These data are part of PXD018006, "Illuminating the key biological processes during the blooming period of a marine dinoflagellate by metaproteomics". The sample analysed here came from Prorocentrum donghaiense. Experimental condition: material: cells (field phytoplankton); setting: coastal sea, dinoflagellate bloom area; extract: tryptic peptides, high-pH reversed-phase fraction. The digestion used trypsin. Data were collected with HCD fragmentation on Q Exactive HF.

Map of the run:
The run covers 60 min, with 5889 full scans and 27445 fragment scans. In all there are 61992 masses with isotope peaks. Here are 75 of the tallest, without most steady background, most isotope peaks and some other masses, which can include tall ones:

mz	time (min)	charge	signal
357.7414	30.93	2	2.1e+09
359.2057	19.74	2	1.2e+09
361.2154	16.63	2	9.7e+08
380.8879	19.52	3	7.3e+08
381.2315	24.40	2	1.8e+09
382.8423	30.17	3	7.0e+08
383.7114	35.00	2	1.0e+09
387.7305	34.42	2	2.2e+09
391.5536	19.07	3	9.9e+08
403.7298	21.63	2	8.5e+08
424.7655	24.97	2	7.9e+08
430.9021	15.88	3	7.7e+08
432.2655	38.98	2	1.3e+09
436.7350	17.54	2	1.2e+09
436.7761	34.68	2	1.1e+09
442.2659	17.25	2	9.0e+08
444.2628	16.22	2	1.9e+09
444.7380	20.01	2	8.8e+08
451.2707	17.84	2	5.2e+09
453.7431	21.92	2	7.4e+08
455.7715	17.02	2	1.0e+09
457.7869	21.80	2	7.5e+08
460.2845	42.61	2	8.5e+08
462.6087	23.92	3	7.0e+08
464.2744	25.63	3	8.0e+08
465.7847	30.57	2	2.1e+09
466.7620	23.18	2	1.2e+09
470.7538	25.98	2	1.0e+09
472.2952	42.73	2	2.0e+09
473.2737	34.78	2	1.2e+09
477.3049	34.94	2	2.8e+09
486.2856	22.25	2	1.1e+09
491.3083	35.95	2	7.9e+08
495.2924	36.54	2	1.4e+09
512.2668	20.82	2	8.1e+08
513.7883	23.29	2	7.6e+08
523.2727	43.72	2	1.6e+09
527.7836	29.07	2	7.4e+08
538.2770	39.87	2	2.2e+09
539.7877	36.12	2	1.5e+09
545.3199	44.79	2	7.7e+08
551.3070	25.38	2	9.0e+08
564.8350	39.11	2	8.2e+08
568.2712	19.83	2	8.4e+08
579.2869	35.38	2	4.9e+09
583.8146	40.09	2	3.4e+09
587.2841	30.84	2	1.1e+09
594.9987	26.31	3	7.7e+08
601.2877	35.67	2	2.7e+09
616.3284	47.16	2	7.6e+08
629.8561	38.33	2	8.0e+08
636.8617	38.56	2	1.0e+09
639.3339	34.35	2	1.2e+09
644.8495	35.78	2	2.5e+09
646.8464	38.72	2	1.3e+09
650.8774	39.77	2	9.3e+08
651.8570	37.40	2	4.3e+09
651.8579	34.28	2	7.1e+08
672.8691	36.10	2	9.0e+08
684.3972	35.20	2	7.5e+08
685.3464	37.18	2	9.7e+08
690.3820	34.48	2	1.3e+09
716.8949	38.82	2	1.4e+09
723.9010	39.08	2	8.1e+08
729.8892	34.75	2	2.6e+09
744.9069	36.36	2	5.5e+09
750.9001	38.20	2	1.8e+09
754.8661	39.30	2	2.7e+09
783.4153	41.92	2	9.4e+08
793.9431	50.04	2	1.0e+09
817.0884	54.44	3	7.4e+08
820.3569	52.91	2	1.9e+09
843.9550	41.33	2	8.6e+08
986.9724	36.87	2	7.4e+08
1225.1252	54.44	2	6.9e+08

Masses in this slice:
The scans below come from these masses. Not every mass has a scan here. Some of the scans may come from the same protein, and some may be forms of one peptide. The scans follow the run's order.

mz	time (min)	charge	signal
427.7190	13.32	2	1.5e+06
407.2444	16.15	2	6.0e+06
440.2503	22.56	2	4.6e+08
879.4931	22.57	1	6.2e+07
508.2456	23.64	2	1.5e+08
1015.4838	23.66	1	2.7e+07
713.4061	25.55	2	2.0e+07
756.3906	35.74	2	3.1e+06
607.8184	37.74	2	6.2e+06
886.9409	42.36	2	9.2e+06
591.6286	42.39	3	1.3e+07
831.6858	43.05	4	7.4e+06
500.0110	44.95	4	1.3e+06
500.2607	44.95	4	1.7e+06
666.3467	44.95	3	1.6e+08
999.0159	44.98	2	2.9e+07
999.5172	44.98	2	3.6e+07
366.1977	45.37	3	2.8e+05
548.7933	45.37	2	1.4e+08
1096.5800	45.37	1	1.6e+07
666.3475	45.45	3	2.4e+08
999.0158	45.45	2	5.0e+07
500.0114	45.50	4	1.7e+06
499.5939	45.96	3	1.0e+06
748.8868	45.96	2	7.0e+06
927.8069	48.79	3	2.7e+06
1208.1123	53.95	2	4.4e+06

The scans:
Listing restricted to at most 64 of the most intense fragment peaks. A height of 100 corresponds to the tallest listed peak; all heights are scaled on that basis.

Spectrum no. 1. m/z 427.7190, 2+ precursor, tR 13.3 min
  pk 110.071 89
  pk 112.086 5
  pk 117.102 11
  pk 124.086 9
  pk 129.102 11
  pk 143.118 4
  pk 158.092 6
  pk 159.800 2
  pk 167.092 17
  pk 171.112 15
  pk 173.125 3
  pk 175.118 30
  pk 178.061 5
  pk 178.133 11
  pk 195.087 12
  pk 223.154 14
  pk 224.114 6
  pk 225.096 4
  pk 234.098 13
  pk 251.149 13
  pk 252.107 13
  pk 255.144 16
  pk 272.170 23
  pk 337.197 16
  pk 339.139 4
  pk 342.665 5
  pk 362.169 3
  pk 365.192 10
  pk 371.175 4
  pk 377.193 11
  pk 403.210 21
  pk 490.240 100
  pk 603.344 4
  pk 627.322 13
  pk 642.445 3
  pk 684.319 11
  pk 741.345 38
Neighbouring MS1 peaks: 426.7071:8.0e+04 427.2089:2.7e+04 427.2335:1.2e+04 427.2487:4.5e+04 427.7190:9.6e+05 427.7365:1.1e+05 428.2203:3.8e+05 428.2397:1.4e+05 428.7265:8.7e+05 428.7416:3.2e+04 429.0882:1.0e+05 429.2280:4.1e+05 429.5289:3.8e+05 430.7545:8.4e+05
Annotated peaks:
  175.118 y1
  272.170 y2
  403.210 y3
  490.240 y4
  684.319 y6
  342.665 y6^2
  741.345 y7
  371.175 y7^2
  171.112 b2
  365.192 b4
  158.092 y1-NH3
  255.144 y2-NH3
  362.169 y7-H2O^2
  143.118 a2
  337.197 a4
  167.092 int(GH-CO)
  195.087 int(GH)
  225.096 int(HS)
  252.107 int(GGH)
  339.139 int(GGHS)
  110.071 H immonium
  112.086 R-NH3 immonium
Proposed peptide: LGGHSMPR - firm, 99%
From: FAD-dependent oxidoreductase 2 FAD-binding domain-containing protein (PCOR1329_LOCUS382, A0ABN9P9B8, Prorocentrum cordatum)

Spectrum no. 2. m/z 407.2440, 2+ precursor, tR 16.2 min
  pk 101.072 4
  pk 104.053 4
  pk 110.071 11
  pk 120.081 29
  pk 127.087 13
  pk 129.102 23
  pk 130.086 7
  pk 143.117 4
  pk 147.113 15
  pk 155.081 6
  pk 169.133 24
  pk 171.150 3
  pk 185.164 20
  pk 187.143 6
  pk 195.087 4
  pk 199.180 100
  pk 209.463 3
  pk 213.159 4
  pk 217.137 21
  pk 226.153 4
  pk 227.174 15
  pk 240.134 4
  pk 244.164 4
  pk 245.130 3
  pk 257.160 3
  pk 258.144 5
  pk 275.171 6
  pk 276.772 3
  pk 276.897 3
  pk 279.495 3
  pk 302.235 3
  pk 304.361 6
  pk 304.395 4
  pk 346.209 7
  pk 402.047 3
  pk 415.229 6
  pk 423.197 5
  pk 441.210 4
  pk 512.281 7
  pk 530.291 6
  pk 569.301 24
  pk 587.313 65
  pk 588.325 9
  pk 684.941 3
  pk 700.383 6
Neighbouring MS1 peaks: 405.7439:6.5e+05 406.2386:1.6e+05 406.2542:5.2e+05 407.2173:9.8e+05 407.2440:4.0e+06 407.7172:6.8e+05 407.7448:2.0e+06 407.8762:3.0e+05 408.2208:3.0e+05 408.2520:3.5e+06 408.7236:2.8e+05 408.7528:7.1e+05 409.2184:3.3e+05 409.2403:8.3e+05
Annotated peaks:
  147.113 y1
  275.171 y2
  346.209 y3
  530.291 y5
  587.313 y6
  227.174 b2
  129.102 y1-H2O
  130.086 y1-NH3
  257.160 y2-H2O
  258.144 y2-NH3
  415.229 y4-H2O
  512.281 y5-H2O
  569.301 y6-H2O
  199.180 a2
  127.087 int(GP-CO)
  155.081 int(GP)
  101.072 Q immonium
Proposed peptide: LIGPSAQK - good, 90%
From: Amino acid transporter transmembrane domain-containing protein (PCOR1329_LOCUS63035, A0ABN9W104, Prorocentrum cordatum)

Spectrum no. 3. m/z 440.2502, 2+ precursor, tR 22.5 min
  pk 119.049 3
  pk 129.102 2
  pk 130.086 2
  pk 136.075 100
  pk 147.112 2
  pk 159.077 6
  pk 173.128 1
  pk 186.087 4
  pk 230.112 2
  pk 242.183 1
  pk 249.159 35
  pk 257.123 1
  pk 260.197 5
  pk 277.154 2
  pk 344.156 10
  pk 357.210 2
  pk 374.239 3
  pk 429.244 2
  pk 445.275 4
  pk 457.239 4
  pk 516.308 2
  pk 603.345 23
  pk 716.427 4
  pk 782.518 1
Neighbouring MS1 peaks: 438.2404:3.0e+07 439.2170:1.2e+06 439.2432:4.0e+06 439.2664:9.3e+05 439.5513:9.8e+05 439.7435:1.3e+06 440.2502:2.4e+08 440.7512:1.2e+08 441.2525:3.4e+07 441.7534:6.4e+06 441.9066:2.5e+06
Annotated peaks:
  147.112 y1
  260.197 y2
  374.239 y3
  445.275 y4
  516.308 y5
  603.345 y6
  716.427 y7
  277.154 b2
  129.102 y1-H2O
  130.086 y1-NH3
  242.183 y2-H2O
  357.210 y3-NH3
  249.159 a2
  159.077 int(SA)
  186.087 int(AN)
  230.112 int(SAA)
  257.123 int(AAN)
  344.156 int(SAAN)
  136.075 Y immonium
Proposed peptide: YLSAANIK - firm, 99%
From: a variant or close relative of FAD-dependent oxidoreductase 2 FAD-binding domain-containing protein (PCOR1329_LOCUS382, A0ABN9P9B8, Prorocentrum cordatum)

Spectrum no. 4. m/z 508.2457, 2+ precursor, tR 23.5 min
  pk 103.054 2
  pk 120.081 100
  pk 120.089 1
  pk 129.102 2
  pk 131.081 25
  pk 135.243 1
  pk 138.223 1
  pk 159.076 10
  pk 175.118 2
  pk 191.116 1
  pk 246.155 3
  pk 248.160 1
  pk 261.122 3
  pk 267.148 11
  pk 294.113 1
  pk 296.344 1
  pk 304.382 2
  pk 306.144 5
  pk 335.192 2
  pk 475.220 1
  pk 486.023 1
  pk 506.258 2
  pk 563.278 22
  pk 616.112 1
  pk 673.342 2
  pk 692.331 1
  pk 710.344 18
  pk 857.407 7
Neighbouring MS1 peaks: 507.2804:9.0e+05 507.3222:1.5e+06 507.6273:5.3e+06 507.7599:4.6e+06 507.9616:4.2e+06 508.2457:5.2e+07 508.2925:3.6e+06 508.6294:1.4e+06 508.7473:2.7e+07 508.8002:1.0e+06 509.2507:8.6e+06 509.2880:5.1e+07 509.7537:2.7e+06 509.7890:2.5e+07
Annotated peaks:
  248.160 y2
  335.192 y3
  506.258 y5
  563.278 y6
  710.344 y7
  857.407 y8
  159.076 b2
  306.144 b3
  129.102 y1-H2O
  692.331 y7-H2O
  131.081 a2
  120.081 F immonium
Proposed peptide: SAFFGGNSTK - firm, 99%
From: FAD-dependent oxidoreductase 2 FAD-binding domain-containing protein (PCOR1329_LOCUS382, A0ABN9P9B8, Prorocentrum cordatum)

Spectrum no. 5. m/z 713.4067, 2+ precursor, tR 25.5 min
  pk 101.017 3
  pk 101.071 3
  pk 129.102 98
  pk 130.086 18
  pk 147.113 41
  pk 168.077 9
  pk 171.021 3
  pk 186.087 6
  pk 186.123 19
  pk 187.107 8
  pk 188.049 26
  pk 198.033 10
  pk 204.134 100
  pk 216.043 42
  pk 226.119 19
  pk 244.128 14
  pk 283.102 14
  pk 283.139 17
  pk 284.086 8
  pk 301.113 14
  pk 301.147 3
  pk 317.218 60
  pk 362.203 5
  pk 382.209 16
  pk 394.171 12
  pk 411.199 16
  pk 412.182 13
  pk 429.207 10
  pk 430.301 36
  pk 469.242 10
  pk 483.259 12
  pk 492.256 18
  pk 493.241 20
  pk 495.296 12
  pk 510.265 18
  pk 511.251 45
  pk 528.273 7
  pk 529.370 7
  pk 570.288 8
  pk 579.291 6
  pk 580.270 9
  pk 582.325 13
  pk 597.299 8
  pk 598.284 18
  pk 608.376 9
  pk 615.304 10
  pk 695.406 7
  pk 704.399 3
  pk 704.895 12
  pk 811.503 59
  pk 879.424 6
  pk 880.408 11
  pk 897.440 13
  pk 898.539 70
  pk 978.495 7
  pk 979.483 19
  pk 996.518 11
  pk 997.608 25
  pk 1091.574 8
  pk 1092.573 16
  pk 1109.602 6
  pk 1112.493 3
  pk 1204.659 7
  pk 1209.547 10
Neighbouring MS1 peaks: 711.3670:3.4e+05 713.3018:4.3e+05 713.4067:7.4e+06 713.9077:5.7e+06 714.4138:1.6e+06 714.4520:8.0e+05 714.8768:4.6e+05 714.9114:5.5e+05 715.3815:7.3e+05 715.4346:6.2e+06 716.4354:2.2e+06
Annotated peaks:
  147.113 y1
  204.134 y2
  317.218 y3
  430.301 y4
  529.370 y5
  811.503 y9
  898.539 y10
  997.608 y11
  301.113 b3
  429.207 b4
  528.273 b5
  615.304 b6
  897.440 b10
  996.518 b11
  1109.602 b12
  129.102 y1-H2O
  130.086 y1-NH3
  186.123 y2-H2O
  187.107 y2-NH3
  283.102 b3-H2O
  411.199 b4-H2O
  412.182 b4-NH3
  510.265 b5-H2O
  511.251 b5-NH3
  597.299 b6-H2O
  598.284 b6-NH3
  879.424 b10-H2O
  880.408 b10-NH3
  978.495 b11-H2O
  979.483 b11-NH3
  1091.574 b12-H2O
  1092.573 b12-NH3
  1204.659 b13-H2O
  704.399 prec-H2O^2
  704.895 prec-NH3^2
  186.087 int(GGA)
  283.139 int(PGGA)
  382.209 int(PGGAV)
Proposed peptide: [Carbamyl]-AGEKVSPGGAVLLGK - tentative, 45%
From: Large ribosomal subunit protein uL10-like insertion domain-containing protein (PCOR1329_LOCUS15987, A0ABN9R534, Prorocentrum cordatum), if the peptide is right

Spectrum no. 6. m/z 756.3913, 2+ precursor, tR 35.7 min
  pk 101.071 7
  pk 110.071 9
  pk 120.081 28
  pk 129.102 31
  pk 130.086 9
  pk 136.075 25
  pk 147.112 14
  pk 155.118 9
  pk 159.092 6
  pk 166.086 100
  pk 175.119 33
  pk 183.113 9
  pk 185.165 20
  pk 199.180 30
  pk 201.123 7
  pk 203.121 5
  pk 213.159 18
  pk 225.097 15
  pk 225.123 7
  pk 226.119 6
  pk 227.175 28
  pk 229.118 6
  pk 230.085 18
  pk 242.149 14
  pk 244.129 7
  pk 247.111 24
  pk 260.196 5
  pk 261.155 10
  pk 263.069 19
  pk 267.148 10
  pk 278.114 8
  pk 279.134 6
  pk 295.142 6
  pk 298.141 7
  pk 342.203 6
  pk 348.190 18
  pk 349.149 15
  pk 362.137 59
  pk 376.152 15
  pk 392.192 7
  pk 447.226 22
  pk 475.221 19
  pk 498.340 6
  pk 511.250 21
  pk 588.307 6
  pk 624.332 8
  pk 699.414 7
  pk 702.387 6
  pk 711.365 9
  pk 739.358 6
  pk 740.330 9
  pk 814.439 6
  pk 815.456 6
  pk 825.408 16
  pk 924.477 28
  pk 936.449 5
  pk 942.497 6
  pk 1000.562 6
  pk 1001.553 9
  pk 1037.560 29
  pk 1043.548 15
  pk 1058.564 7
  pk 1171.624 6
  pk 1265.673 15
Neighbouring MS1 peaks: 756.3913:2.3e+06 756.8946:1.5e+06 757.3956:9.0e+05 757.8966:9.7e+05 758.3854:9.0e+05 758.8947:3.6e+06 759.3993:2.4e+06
Annotated peaks:
  147.112 y1
  261.155 y2
  348.190 y3
  511.250 y4
  624.332 y5
  711.365 y6
  825.408 y7
  924.477 y8
  1037.560 y9
  1265.673 y11
  247.111 b2
  362.137 b3
  475.221 b4
  588.307 b5
  129.102 y1-H2O
  130.086 y1-NH3
  244.129 y2-NH3
  183.113 b2-CH4SO
  298.141 b3-CH4SO
  447.226 a4
  342.203 int(DII)
  376.152 int(M[Oxidation]DI)
  136.075 Y immonium
Proposed peptide: VM[Oxidation]DIIVNSLYSNK - firm, 99%
From: Histidine kinase/HSP90-like ATPase domain-containing protein (PCOR1329_LOCUS24657, A0ABN9RYB0, Prorocentrum cordatum)

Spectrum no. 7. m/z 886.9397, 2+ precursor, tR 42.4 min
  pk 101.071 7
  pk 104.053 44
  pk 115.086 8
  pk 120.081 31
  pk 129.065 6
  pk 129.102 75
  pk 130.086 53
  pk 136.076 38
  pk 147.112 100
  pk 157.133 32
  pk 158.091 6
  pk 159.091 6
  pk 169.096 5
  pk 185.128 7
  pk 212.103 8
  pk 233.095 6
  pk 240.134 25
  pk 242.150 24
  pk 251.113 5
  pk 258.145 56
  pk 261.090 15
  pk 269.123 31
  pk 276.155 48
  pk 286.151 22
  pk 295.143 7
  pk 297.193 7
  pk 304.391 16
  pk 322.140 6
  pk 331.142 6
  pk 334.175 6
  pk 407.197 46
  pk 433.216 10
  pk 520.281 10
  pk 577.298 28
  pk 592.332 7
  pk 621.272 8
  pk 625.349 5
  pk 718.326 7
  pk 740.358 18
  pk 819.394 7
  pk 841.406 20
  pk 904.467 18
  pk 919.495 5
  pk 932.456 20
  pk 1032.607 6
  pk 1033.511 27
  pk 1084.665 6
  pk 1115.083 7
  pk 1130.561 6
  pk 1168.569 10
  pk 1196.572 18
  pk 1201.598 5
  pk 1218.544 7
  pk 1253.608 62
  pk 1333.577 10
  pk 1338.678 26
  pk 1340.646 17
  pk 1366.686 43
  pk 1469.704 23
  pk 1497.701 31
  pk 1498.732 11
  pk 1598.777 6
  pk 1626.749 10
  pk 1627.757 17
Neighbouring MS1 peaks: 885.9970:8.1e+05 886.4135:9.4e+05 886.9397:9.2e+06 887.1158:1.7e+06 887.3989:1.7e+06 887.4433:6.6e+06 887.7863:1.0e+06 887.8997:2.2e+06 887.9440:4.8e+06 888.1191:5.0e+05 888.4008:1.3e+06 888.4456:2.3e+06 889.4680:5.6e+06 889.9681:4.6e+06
Annotated peaks:
  147.112 y1
  276.155 y2
  407.197 y3
  520.281 y4
  577.298 y5
  740.358 y6
  841.406 y7
  1340.646 y12
  286.151 b2
  433.216 b3
  718.326 b6
  819.394 b7
  932.456 b8
  1033.511 b9
  1196.572 b10
  1253.608 b11
  1366.686 b12
  1497.701 b13
  1626.749 b14
  129.102 y1-H2O
  130.086 y1-NH3
  258.145 y2-H2O
  1168.569 y10-H2O
  1469.704 y13-H2O
  269.123 b2-NH3
  904.467 a8
  1338.678 a12
  233.095 int(MT)
  261.090 int(ME)
  322.140 int(TYG)
  334.175 int(YGL)
  104.053 M immonium
  120.081 F immonium
  136.076 Y immonium
  1627.757 b14 iso1
Proposed peptide: ERFPGMTITYGLMEK - firm, 99%
From: FAD-dependent oxidoreductase 2 FAD-binding domain-containing protein (PCOR1329_LOCUS382, A0ABN9P9B8, Prorocentrum cordatum)

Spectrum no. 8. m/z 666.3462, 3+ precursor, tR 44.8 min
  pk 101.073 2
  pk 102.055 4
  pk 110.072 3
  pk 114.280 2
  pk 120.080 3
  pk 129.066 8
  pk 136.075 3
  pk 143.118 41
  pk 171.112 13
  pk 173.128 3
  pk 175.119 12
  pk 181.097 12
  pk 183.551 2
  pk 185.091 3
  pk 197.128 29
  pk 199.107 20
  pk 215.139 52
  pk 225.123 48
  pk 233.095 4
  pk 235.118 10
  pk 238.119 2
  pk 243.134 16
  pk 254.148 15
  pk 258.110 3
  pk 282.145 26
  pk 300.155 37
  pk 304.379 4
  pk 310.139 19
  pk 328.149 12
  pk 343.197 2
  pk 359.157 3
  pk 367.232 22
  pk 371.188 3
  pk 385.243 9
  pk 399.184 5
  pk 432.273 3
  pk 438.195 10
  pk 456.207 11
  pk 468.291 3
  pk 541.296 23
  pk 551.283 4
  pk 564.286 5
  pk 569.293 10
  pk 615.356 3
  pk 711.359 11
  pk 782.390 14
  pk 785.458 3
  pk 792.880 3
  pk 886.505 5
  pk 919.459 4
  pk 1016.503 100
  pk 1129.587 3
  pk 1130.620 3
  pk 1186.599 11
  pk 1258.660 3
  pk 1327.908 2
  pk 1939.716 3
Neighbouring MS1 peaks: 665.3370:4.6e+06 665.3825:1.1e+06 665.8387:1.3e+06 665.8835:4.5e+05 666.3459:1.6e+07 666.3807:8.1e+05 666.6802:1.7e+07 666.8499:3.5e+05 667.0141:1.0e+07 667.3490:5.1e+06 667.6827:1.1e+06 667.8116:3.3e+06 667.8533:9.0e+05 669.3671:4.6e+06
Annotated peaks:
  175.119 y1
  564.286 y5
  711.359 y6
  782.390 y7
  919.459 y8
  1016.503 y9
  1129.587 y10
  1186.599 y11
  243.134 b2
  300.155 b3
  225.123 b2-H2O
  282.145 b3-H2O
  102.055 a1
  215.139 a2
  129.066 int(AG)
  143.118 int(IG-CO)
  171.112 int(IG)
  181.097 int(PT-H2O)
  199.107 int(PT)
  235.118 int(PH)
  258.110 int(EAG)
  310.139 int(PTE-H2O)
  328.149 int(PTE)
  359.157 int(TEAG)
  399.184 int(PTEA)
  456.207 int(PTEAG)
  569.293 int(PTEAGL)
  110.072 H immonium
  120.080 F immonium
Proposed peptide: EIGIPTEAGLPHAFGNAFR - firm, 99%
From: Large ribosomal subunit protein uL10-like insertion domain-containing protein (PCOR1329_LOCUS15987, A0ABN9R534, Prorocentrum cordatum)

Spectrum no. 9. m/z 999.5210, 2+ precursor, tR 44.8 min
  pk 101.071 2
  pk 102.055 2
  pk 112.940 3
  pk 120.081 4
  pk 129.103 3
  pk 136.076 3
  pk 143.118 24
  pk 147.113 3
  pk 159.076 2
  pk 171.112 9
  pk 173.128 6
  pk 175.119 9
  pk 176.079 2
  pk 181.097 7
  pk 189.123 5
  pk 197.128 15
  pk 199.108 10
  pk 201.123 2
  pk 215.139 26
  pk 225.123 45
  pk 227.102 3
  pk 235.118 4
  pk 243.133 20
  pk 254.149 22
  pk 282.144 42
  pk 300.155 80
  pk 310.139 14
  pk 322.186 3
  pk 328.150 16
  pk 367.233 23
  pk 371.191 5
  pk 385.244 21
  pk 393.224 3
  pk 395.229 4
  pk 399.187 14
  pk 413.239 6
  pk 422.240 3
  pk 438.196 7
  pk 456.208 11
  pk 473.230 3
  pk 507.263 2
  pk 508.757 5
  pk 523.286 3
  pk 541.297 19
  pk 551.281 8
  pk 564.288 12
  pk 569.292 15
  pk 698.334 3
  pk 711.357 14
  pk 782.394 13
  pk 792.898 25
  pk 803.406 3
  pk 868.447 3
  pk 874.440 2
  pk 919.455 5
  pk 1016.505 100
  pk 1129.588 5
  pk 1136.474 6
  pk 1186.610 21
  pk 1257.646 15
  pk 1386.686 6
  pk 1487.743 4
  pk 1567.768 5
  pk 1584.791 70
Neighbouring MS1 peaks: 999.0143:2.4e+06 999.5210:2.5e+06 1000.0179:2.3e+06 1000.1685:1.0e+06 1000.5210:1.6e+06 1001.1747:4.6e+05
Annotated peaks:
  175.119 y1
  322.186 y2
  393.224 y3
  507.263 y4
  564.288 y5
  711.357 y6
  782.394 y7
  919.455 y8
  1016.505 y9
  508.757 y9^2
  1129.588 y10
  1186.610 y11
  1257.646 y12
  1386.686 y13
  1487.743 y14
  1584.791 y15
  792.898 y15^2
  243.133 b2
  300.155 b3
  413.239 b4
  868.447 b9
  1567.768 y15-NH3
  225.123 b2-H2O
  282.144 b3-H2O
  395.229 b4-H2O
  102.055 a1
  215.139 a2
  385.244 a4
  143.118 int(IG-CO)
  171.112 int(IG)
  181.097 int(PT-H2O)
  199.108 int(PT)
  235.118 int(PH)
  310.139 int(PTE-H2O)
  328.150 int(PTE)
  371.191 int(EAGL)
  399.187 int(PTEA)
  456.208 int(PTEAG)
  569.292 int(PTEAGL)
  120.081 F immonium
Proposed peptide: EIGIPTEAGLPHAFGNAFR as its M+1 isotope - firm, 99%
From: Large ribosomal subunit protein uL10-like insertion domain-containing protein (PCOR1329_LOCUS15987, A0ABN9R534, Prorocentrum cordatum)

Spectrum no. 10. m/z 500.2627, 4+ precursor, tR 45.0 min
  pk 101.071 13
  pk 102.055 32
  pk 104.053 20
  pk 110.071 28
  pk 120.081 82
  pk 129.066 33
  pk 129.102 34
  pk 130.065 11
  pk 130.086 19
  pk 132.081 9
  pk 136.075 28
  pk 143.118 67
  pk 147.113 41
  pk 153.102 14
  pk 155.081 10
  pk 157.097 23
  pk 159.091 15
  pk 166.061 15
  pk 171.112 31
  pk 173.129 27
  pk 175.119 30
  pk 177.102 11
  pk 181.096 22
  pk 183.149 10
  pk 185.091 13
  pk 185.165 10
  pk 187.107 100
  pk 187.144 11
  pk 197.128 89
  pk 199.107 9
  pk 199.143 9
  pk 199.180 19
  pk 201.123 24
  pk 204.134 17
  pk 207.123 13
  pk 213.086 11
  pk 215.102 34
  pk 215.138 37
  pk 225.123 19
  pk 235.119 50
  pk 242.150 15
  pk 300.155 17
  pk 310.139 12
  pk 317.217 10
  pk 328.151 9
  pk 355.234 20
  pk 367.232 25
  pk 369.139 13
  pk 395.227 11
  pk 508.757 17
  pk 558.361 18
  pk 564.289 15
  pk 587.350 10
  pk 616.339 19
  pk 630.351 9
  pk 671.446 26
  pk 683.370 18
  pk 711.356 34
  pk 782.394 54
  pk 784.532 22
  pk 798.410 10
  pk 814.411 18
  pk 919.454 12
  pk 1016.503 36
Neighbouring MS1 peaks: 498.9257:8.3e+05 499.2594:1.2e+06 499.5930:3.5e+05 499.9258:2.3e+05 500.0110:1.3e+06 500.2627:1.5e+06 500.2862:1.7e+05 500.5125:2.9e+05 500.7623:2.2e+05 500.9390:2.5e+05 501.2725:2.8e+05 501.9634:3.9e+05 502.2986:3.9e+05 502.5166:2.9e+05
Annotated peaks:
  175.119 y1
  564.289 y5
  711.356 y6
  782.394 y7
  919.454 y8
  1016.503 y9
  508.757 y9^2
  300.155 b3
  225.123 b2-H2O
  395.227 b4-H2O
  102.055 a1
  215.138 a2
  242.150 int(AGL)
  310.139 int(PTE-H2O)
  328.151 int(PTE)
  110.071 H immonium
  120.081 F immonium
Proposed peptide: EIGIPTEAGLPHAFGNAFR as its M+1 isotope - good, 90%
From: Large ribosomal subunit protein uL10-like insertion domain-containing protein (PCOR1329_LOCUS15987, A0ABN9R534, Prorocentrum cordatum)

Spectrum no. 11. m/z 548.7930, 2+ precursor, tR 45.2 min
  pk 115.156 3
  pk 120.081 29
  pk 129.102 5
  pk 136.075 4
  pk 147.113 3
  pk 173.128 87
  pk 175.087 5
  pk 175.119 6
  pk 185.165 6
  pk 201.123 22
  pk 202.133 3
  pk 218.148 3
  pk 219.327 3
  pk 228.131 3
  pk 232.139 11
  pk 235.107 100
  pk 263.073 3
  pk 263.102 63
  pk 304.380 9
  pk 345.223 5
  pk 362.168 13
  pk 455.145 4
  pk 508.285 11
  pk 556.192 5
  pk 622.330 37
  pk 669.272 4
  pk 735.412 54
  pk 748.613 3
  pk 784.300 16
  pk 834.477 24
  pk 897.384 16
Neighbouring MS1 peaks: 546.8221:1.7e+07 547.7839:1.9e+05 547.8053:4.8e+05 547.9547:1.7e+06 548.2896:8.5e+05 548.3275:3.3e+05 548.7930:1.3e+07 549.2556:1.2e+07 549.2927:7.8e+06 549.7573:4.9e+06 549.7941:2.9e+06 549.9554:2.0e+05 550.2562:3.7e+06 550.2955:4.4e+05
Annotated peaks:
  175.119 y1
  232.139 y2
  345.223 y3
  508.285 y4
  622.330 y5
  735.412 y6
  834.477 y7
  263.102 b2
  362.168 b3
  235.107 a2
  228.131 int(IN)
  120.081 F immonium
  136.075 Y immonium
Proposed peptide: DFVINYLGR - firm, 99%
From: Uncharacterized protein (PCOR1329_LOCUS16997, A0ABN9R4W1, Prorocentrum cordatum)

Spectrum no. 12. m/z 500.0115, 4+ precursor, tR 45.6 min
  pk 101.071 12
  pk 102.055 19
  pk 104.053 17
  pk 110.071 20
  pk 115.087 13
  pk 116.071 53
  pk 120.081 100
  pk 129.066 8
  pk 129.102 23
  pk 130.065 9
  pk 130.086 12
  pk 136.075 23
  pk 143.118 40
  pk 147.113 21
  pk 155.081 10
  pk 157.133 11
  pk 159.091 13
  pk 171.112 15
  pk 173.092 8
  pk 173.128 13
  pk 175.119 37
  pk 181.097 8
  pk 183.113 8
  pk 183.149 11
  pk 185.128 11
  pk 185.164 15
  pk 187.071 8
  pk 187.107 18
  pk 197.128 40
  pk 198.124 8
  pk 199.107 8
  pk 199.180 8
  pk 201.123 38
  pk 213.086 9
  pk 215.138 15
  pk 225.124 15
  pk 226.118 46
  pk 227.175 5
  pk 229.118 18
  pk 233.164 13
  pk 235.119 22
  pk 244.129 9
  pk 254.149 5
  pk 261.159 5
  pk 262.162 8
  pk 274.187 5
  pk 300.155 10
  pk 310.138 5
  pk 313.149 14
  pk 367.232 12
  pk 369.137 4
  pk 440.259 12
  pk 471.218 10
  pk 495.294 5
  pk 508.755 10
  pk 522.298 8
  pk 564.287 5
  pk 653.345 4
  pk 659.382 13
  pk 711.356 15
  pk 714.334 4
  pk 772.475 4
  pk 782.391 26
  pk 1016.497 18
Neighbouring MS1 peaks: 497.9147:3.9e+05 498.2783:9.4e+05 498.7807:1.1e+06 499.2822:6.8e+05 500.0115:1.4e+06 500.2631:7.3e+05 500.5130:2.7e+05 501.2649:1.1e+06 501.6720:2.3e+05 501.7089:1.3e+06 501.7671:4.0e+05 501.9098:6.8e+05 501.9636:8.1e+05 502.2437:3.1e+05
The same neutral mass as scan 8, at another charge. The peaks in common include scan 8's b3, y1, y5, y6, y7 and y9.
Annotated peaks:
  175.119 y1
  564.287 y5
  711.356 y6
  782.391 y7
  1016.497 y9
  508.755 y9^2
  300.155 b3
  225.124 b2-H2O
  102.055 a1
  215.138 a2
  110.071 H immonium
  120.081 F immonium
Proposed peptide: EIGIPTEAGLPHAFGNAFR - good, 90%
From: Large ribosomal subunit protein uL10-like insertion domain-containing protein (PCOR1329_LOCUS15987, A0ABN9R534, Prorocentrum cordatum)

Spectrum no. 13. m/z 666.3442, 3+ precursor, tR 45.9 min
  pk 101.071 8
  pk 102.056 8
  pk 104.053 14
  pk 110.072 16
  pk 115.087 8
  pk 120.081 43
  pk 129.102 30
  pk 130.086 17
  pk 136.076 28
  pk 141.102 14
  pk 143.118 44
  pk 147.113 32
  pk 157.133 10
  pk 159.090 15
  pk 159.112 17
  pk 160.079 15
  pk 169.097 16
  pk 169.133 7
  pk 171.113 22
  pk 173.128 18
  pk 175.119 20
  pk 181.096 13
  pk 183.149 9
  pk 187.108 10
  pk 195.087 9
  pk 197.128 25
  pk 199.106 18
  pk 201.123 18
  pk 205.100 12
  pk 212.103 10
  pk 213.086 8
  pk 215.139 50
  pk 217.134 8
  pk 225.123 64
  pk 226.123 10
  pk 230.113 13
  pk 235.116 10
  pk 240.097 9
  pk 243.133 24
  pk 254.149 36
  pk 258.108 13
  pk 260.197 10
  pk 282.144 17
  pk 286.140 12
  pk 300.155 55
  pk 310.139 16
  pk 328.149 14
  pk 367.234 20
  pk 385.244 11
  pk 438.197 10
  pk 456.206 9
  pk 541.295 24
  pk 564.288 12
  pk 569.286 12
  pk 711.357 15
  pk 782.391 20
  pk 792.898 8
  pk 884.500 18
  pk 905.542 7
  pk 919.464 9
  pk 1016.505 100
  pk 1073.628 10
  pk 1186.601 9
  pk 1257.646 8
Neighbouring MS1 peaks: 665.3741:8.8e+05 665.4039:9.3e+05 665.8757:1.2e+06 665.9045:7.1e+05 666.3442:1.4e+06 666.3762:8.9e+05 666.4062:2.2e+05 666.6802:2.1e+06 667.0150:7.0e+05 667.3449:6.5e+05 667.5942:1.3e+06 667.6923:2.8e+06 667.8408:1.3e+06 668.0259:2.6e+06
The same precursor as scan 8. The peaks in common include that scan's b2, b3, y1, y5, y6, y7, y9 and y11.
Annotated peaks:
  175.119 y1
  564.288 y5
  711.357 y6
  782.391 y7
  1016.505 y9
  1186.601 y11
  1257.646 y12
  792.898 y15^2
  243.133 b2
  300.155 b3
  225.123 b2-H2O
  282.144 b3-H2O
  102.056 a1
  215.139 a2
  240.097 int(EAG-H2O)
  258.108 int(EAG)
  310.139 int(PTE-H2O)
  328.149 int(PTE)
  456.206 int(PTEAG)
  110.072 H immonium
  120.081 F immonium
Proposed peptide: EIGIPTEAGLPHAFGNAFR - firm, 99%
From: Large ribosomal subunit protein uL10-like insertion domain-containing protein (PCOR1329_LOCUS15987, A0ABN9R534, Prorocentrum cordatum)

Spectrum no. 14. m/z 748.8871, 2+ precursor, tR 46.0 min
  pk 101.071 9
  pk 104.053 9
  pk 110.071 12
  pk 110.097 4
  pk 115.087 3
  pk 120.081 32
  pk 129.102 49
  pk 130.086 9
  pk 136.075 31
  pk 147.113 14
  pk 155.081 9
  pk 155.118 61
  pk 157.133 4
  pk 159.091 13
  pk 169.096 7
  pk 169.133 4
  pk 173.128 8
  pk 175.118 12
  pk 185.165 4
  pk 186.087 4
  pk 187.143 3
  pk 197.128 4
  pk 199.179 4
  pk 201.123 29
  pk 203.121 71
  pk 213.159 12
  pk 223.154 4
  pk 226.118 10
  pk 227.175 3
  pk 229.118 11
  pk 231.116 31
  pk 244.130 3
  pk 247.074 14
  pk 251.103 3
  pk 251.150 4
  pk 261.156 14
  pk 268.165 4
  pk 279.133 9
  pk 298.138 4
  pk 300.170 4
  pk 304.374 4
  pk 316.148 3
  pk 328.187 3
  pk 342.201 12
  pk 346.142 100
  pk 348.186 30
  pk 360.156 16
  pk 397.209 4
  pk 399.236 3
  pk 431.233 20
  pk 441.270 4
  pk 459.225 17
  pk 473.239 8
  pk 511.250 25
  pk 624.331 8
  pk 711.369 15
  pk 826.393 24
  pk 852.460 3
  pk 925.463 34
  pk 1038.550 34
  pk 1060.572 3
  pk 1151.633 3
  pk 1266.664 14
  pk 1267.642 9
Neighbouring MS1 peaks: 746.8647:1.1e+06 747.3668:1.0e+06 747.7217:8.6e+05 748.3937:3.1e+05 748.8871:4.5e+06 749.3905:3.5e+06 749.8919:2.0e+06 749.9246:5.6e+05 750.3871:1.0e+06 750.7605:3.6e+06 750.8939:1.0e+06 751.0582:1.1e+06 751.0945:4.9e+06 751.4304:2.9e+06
Against scan 6, the neutral mass is about 15.01 Da lighter. Shared peaks include scan 6's y1, y2, y3, y4, y5 and y6.
Annotated peaks:
  147.113 y1
  261.156 y2
  348.186 y3
  511.250 y4
  624.331 y5
  711.369 y6
  826.393 y7
  925.463 y8
  1038.550 y9
  1151.633 y10
  1266.664 y11
  231.116 b2
  346.142 b3
  459.225 b4
  129.102 y1-H2O
  130.086 y1-NH3
  244.130 y2-NH3
  203.121 a2
  431.233 a4
  173.128 int(SL-CO)
  185.165 int(IV-CO)
  199.179 int(II-CO)
  201.123 int(SL)
  213.159 int(IV)
  227.175 int(II)
  229.118 int(DI)
  247.074 int(MD)
  251.103 int(YS)
  298.138 int(N[Deamidated]SL-H2O)
  316.148 int(N[Deamidated]SL)
  328.187 int(IVN[Deamidated])
  342.201 int(DII)
  360.156 int(MDI)
  441.270 int(DIIV)
  473.239 int(MDII)
  104.053 M immonium
  136.075 Y immonium
Proposed peptide: VMDIIVN[Deamidated]SLYSNK - firm, 99%
From: Histidine kinase/HSP90-like ATPase domain-containing protein (PCOR1329_LOCUS24657, A0ABN9RYB0, Prorocentrum cordatum)

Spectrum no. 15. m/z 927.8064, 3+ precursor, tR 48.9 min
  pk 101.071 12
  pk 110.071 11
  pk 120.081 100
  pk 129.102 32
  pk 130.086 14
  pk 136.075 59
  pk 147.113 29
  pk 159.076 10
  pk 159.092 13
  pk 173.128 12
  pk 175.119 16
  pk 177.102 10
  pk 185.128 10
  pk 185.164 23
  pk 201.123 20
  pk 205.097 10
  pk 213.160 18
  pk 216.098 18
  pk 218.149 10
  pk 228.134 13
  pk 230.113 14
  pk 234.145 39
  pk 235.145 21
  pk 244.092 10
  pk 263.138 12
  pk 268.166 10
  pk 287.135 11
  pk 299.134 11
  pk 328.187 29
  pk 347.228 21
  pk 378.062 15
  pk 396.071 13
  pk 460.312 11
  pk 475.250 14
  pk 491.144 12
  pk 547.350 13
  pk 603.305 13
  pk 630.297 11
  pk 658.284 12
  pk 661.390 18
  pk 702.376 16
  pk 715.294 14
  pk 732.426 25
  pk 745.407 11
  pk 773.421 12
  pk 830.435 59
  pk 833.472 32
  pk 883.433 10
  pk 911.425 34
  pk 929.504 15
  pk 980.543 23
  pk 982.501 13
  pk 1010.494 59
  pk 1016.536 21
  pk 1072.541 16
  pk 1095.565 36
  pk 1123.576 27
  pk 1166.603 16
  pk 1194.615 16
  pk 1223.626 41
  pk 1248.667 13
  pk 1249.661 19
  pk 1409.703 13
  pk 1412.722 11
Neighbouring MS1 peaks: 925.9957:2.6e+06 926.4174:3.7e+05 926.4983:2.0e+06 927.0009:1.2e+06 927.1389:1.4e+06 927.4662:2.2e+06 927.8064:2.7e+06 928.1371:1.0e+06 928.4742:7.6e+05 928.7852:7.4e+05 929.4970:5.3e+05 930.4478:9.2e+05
Annotated peaks:
  147.113 y1
  234.145 y2
  347.228 y3
  460.312 y4
  263.138 b2
  658.284 b5
  911.425 b8
  1010.494 b9
  1123.576 b10
  1194.615 b11
  1409.703 b14
  129.102 y1-H2O
  130.086 y1-NH3
  235.145 a2
  883.433 a8
  982.501 a9
  216.098 int(TGG)
  230.113 int(ATG)
  244.092 int(GAD)
  287.135 int(ATGG)
  110.071 H immonium
  120.081 F immonium
  136.075 Y immonium
Proposed peptide: VYEEHGPVVIATGGFGADFTADSLLSK as its M+1 isotope - good, 90%
From: FAD-dependent oxidoreductase 2 FAD-binding domain-containing protein (PCOR1329_LOCUS382, A0ABN9P9B8, Prorocentrum cordatum)

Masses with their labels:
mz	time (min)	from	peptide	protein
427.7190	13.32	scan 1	LGGHSMPR	FAD-dependent oxidoreductase 2 FAD-binding domain-containing protein (A0ABN9P9B8)
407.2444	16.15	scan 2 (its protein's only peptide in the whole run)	LIGPSAQK	Amino acid transporter transmembrane domain-containing protein (A0ABN9W104) (rests on one peptide)
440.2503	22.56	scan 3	YLSAANIK	a variant or close relative of FAD-dependent oxidoreductase 2 FAD-binding domain-containing protein (A0ABN9P9B8)
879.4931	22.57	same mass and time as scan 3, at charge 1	YLSAANIK	a variant or close relative of FAD-dependent oxidoreductase 2 FAD-binding domain-containing protein (A0ABN9P9B8)
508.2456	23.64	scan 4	SAFFGGNSTK	FAD-dependent oxidoreductase 2 FAD-binding domain-containing protein (A0ABN9P9B8)
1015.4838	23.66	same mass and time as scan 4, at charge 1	SAFFGGNSTK	FAD-dependent oxidoreductase 2 FAD-binding domain-containing protein (A0ABN9P9B8)
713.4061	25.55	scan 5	[Carbamyl]-AGEKVSPGGAVLLGK (only a guess)	Large ribosomal subunit protein uL10-like insertion domain-containing protein (A0ABN9R534), if the peptide is right
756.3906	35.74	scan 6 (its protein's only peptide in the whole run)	VM[Oxidation]DIIVNSLYSNK	Histidine kinase/HSP90-like ATPase domain-containing protein (A0ABN9RYB0) (rests on one peptide)
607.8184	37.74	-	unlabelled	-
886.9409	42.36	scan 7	ERFPGMTITYGLMEK	FAD-dependent oxidoreductase 2 FAD-binding domain-containing protein (A0ABN9P9B8)
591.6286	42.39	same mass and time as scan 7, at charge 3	ERFPGMTITYGLMEK	FAD-dependent oxidoreductase 2 FAD-binding domain-containing protein (A0ABN9P9B8)
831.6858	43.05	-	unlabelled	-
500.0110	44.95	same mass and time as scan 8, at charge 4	EIGIPTEAGLPHAFGNAFR	Large ribosomal subunit protein uL10-like insertion domain-containing protein (A0ABN9R534)
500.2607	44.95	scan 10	EIGIPTEAGLPHAFGNAFR as its M+1 isotope	Large ribosomal subunit protein uL10-like insertion domain-containing protein (A0ABN9R534)
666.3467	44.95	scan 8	EIGIPTEAGLPHAFGNAFR	Large ribosomal subunit protein uL10-like insertion domain-containing protein (A0ABN9R534)
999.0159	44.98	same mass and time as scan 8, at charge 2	EIGIPTEAGLPHAFGNAFR	Large ribosomal subunit protein uL10-like insertion domain-containing protein (A0ABN9R534)
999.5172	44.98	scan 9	EIGIPTEAGLPHAFGNAFR as its M+1 isotope	Large ribosomal subunit protein uL10-like insertion domain-containing protein (A0ABN9R534)
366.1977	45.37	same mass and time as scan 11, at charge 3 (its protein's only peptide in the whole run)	DFVINYLGR	Uncharacterized protein (A0ABN9R4W1) (rests on one peptide)
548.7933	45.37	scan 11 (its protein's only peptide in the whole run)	DFVINYLGR	Uncharacterized protein (A0ABN9R4W1) (rests on one peptide)
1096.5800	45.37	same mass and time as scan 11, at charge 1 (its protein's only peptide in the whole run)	DFVINYLGR	Uncharacterized protein (A0ABN9R4W1) (rests on one peptide)
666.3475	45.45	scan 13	EIGIPTEAGLPHAFGNAFR	Large ribosomal subunit protein uL10-like insertion domain-containing protein (A0ABN9R534)
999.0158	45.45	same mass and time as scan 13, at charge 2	EIGIPTEAGLPHAFGNAFR	Large ribosomal subunit protein uL10-like insertion domain-containing protein (A0ABN9R534)
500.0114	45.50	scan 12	EIGIPTEAGLPHAFGNAFR	Large ribosomal subunit protein uL10-like insertion domain-containing protein (A0ABN9R534)
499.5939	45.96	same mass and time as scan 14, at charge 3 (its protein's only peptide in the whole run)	VMDIIVN[Deamidated]SLYSNK	Histidine kinase/HSP90-like ATPase domain-containing protein (A0ABN9RYB0) (rests on one peptide)
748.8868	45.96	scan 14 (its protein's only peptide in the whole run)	VMDIIVN[Deamidated]SLYSNK	Histidine kinase/HSP90-like ATPase domain-containing protein (A0ABN9RYB0) (rests on one peptide)
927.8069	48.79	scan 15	VYEEHGPVVIATGGFGADFTADSLLSK as its M+1 isotope	FAD-dependent oxidoreductase 2 FAD-binding domain-containing protein (A0ABN9P9B8)
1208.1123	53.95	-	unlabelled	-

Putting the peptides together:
- Scans 1, 3, 4, 7 and 15: 5 peptides of FAD-dependent oxidoreductase 2 FAD-binding domain-containing protein (PCOR1329_LOCUS382, A0ABN9P9B8, Prorocentrum cordatum) or of its close relatives.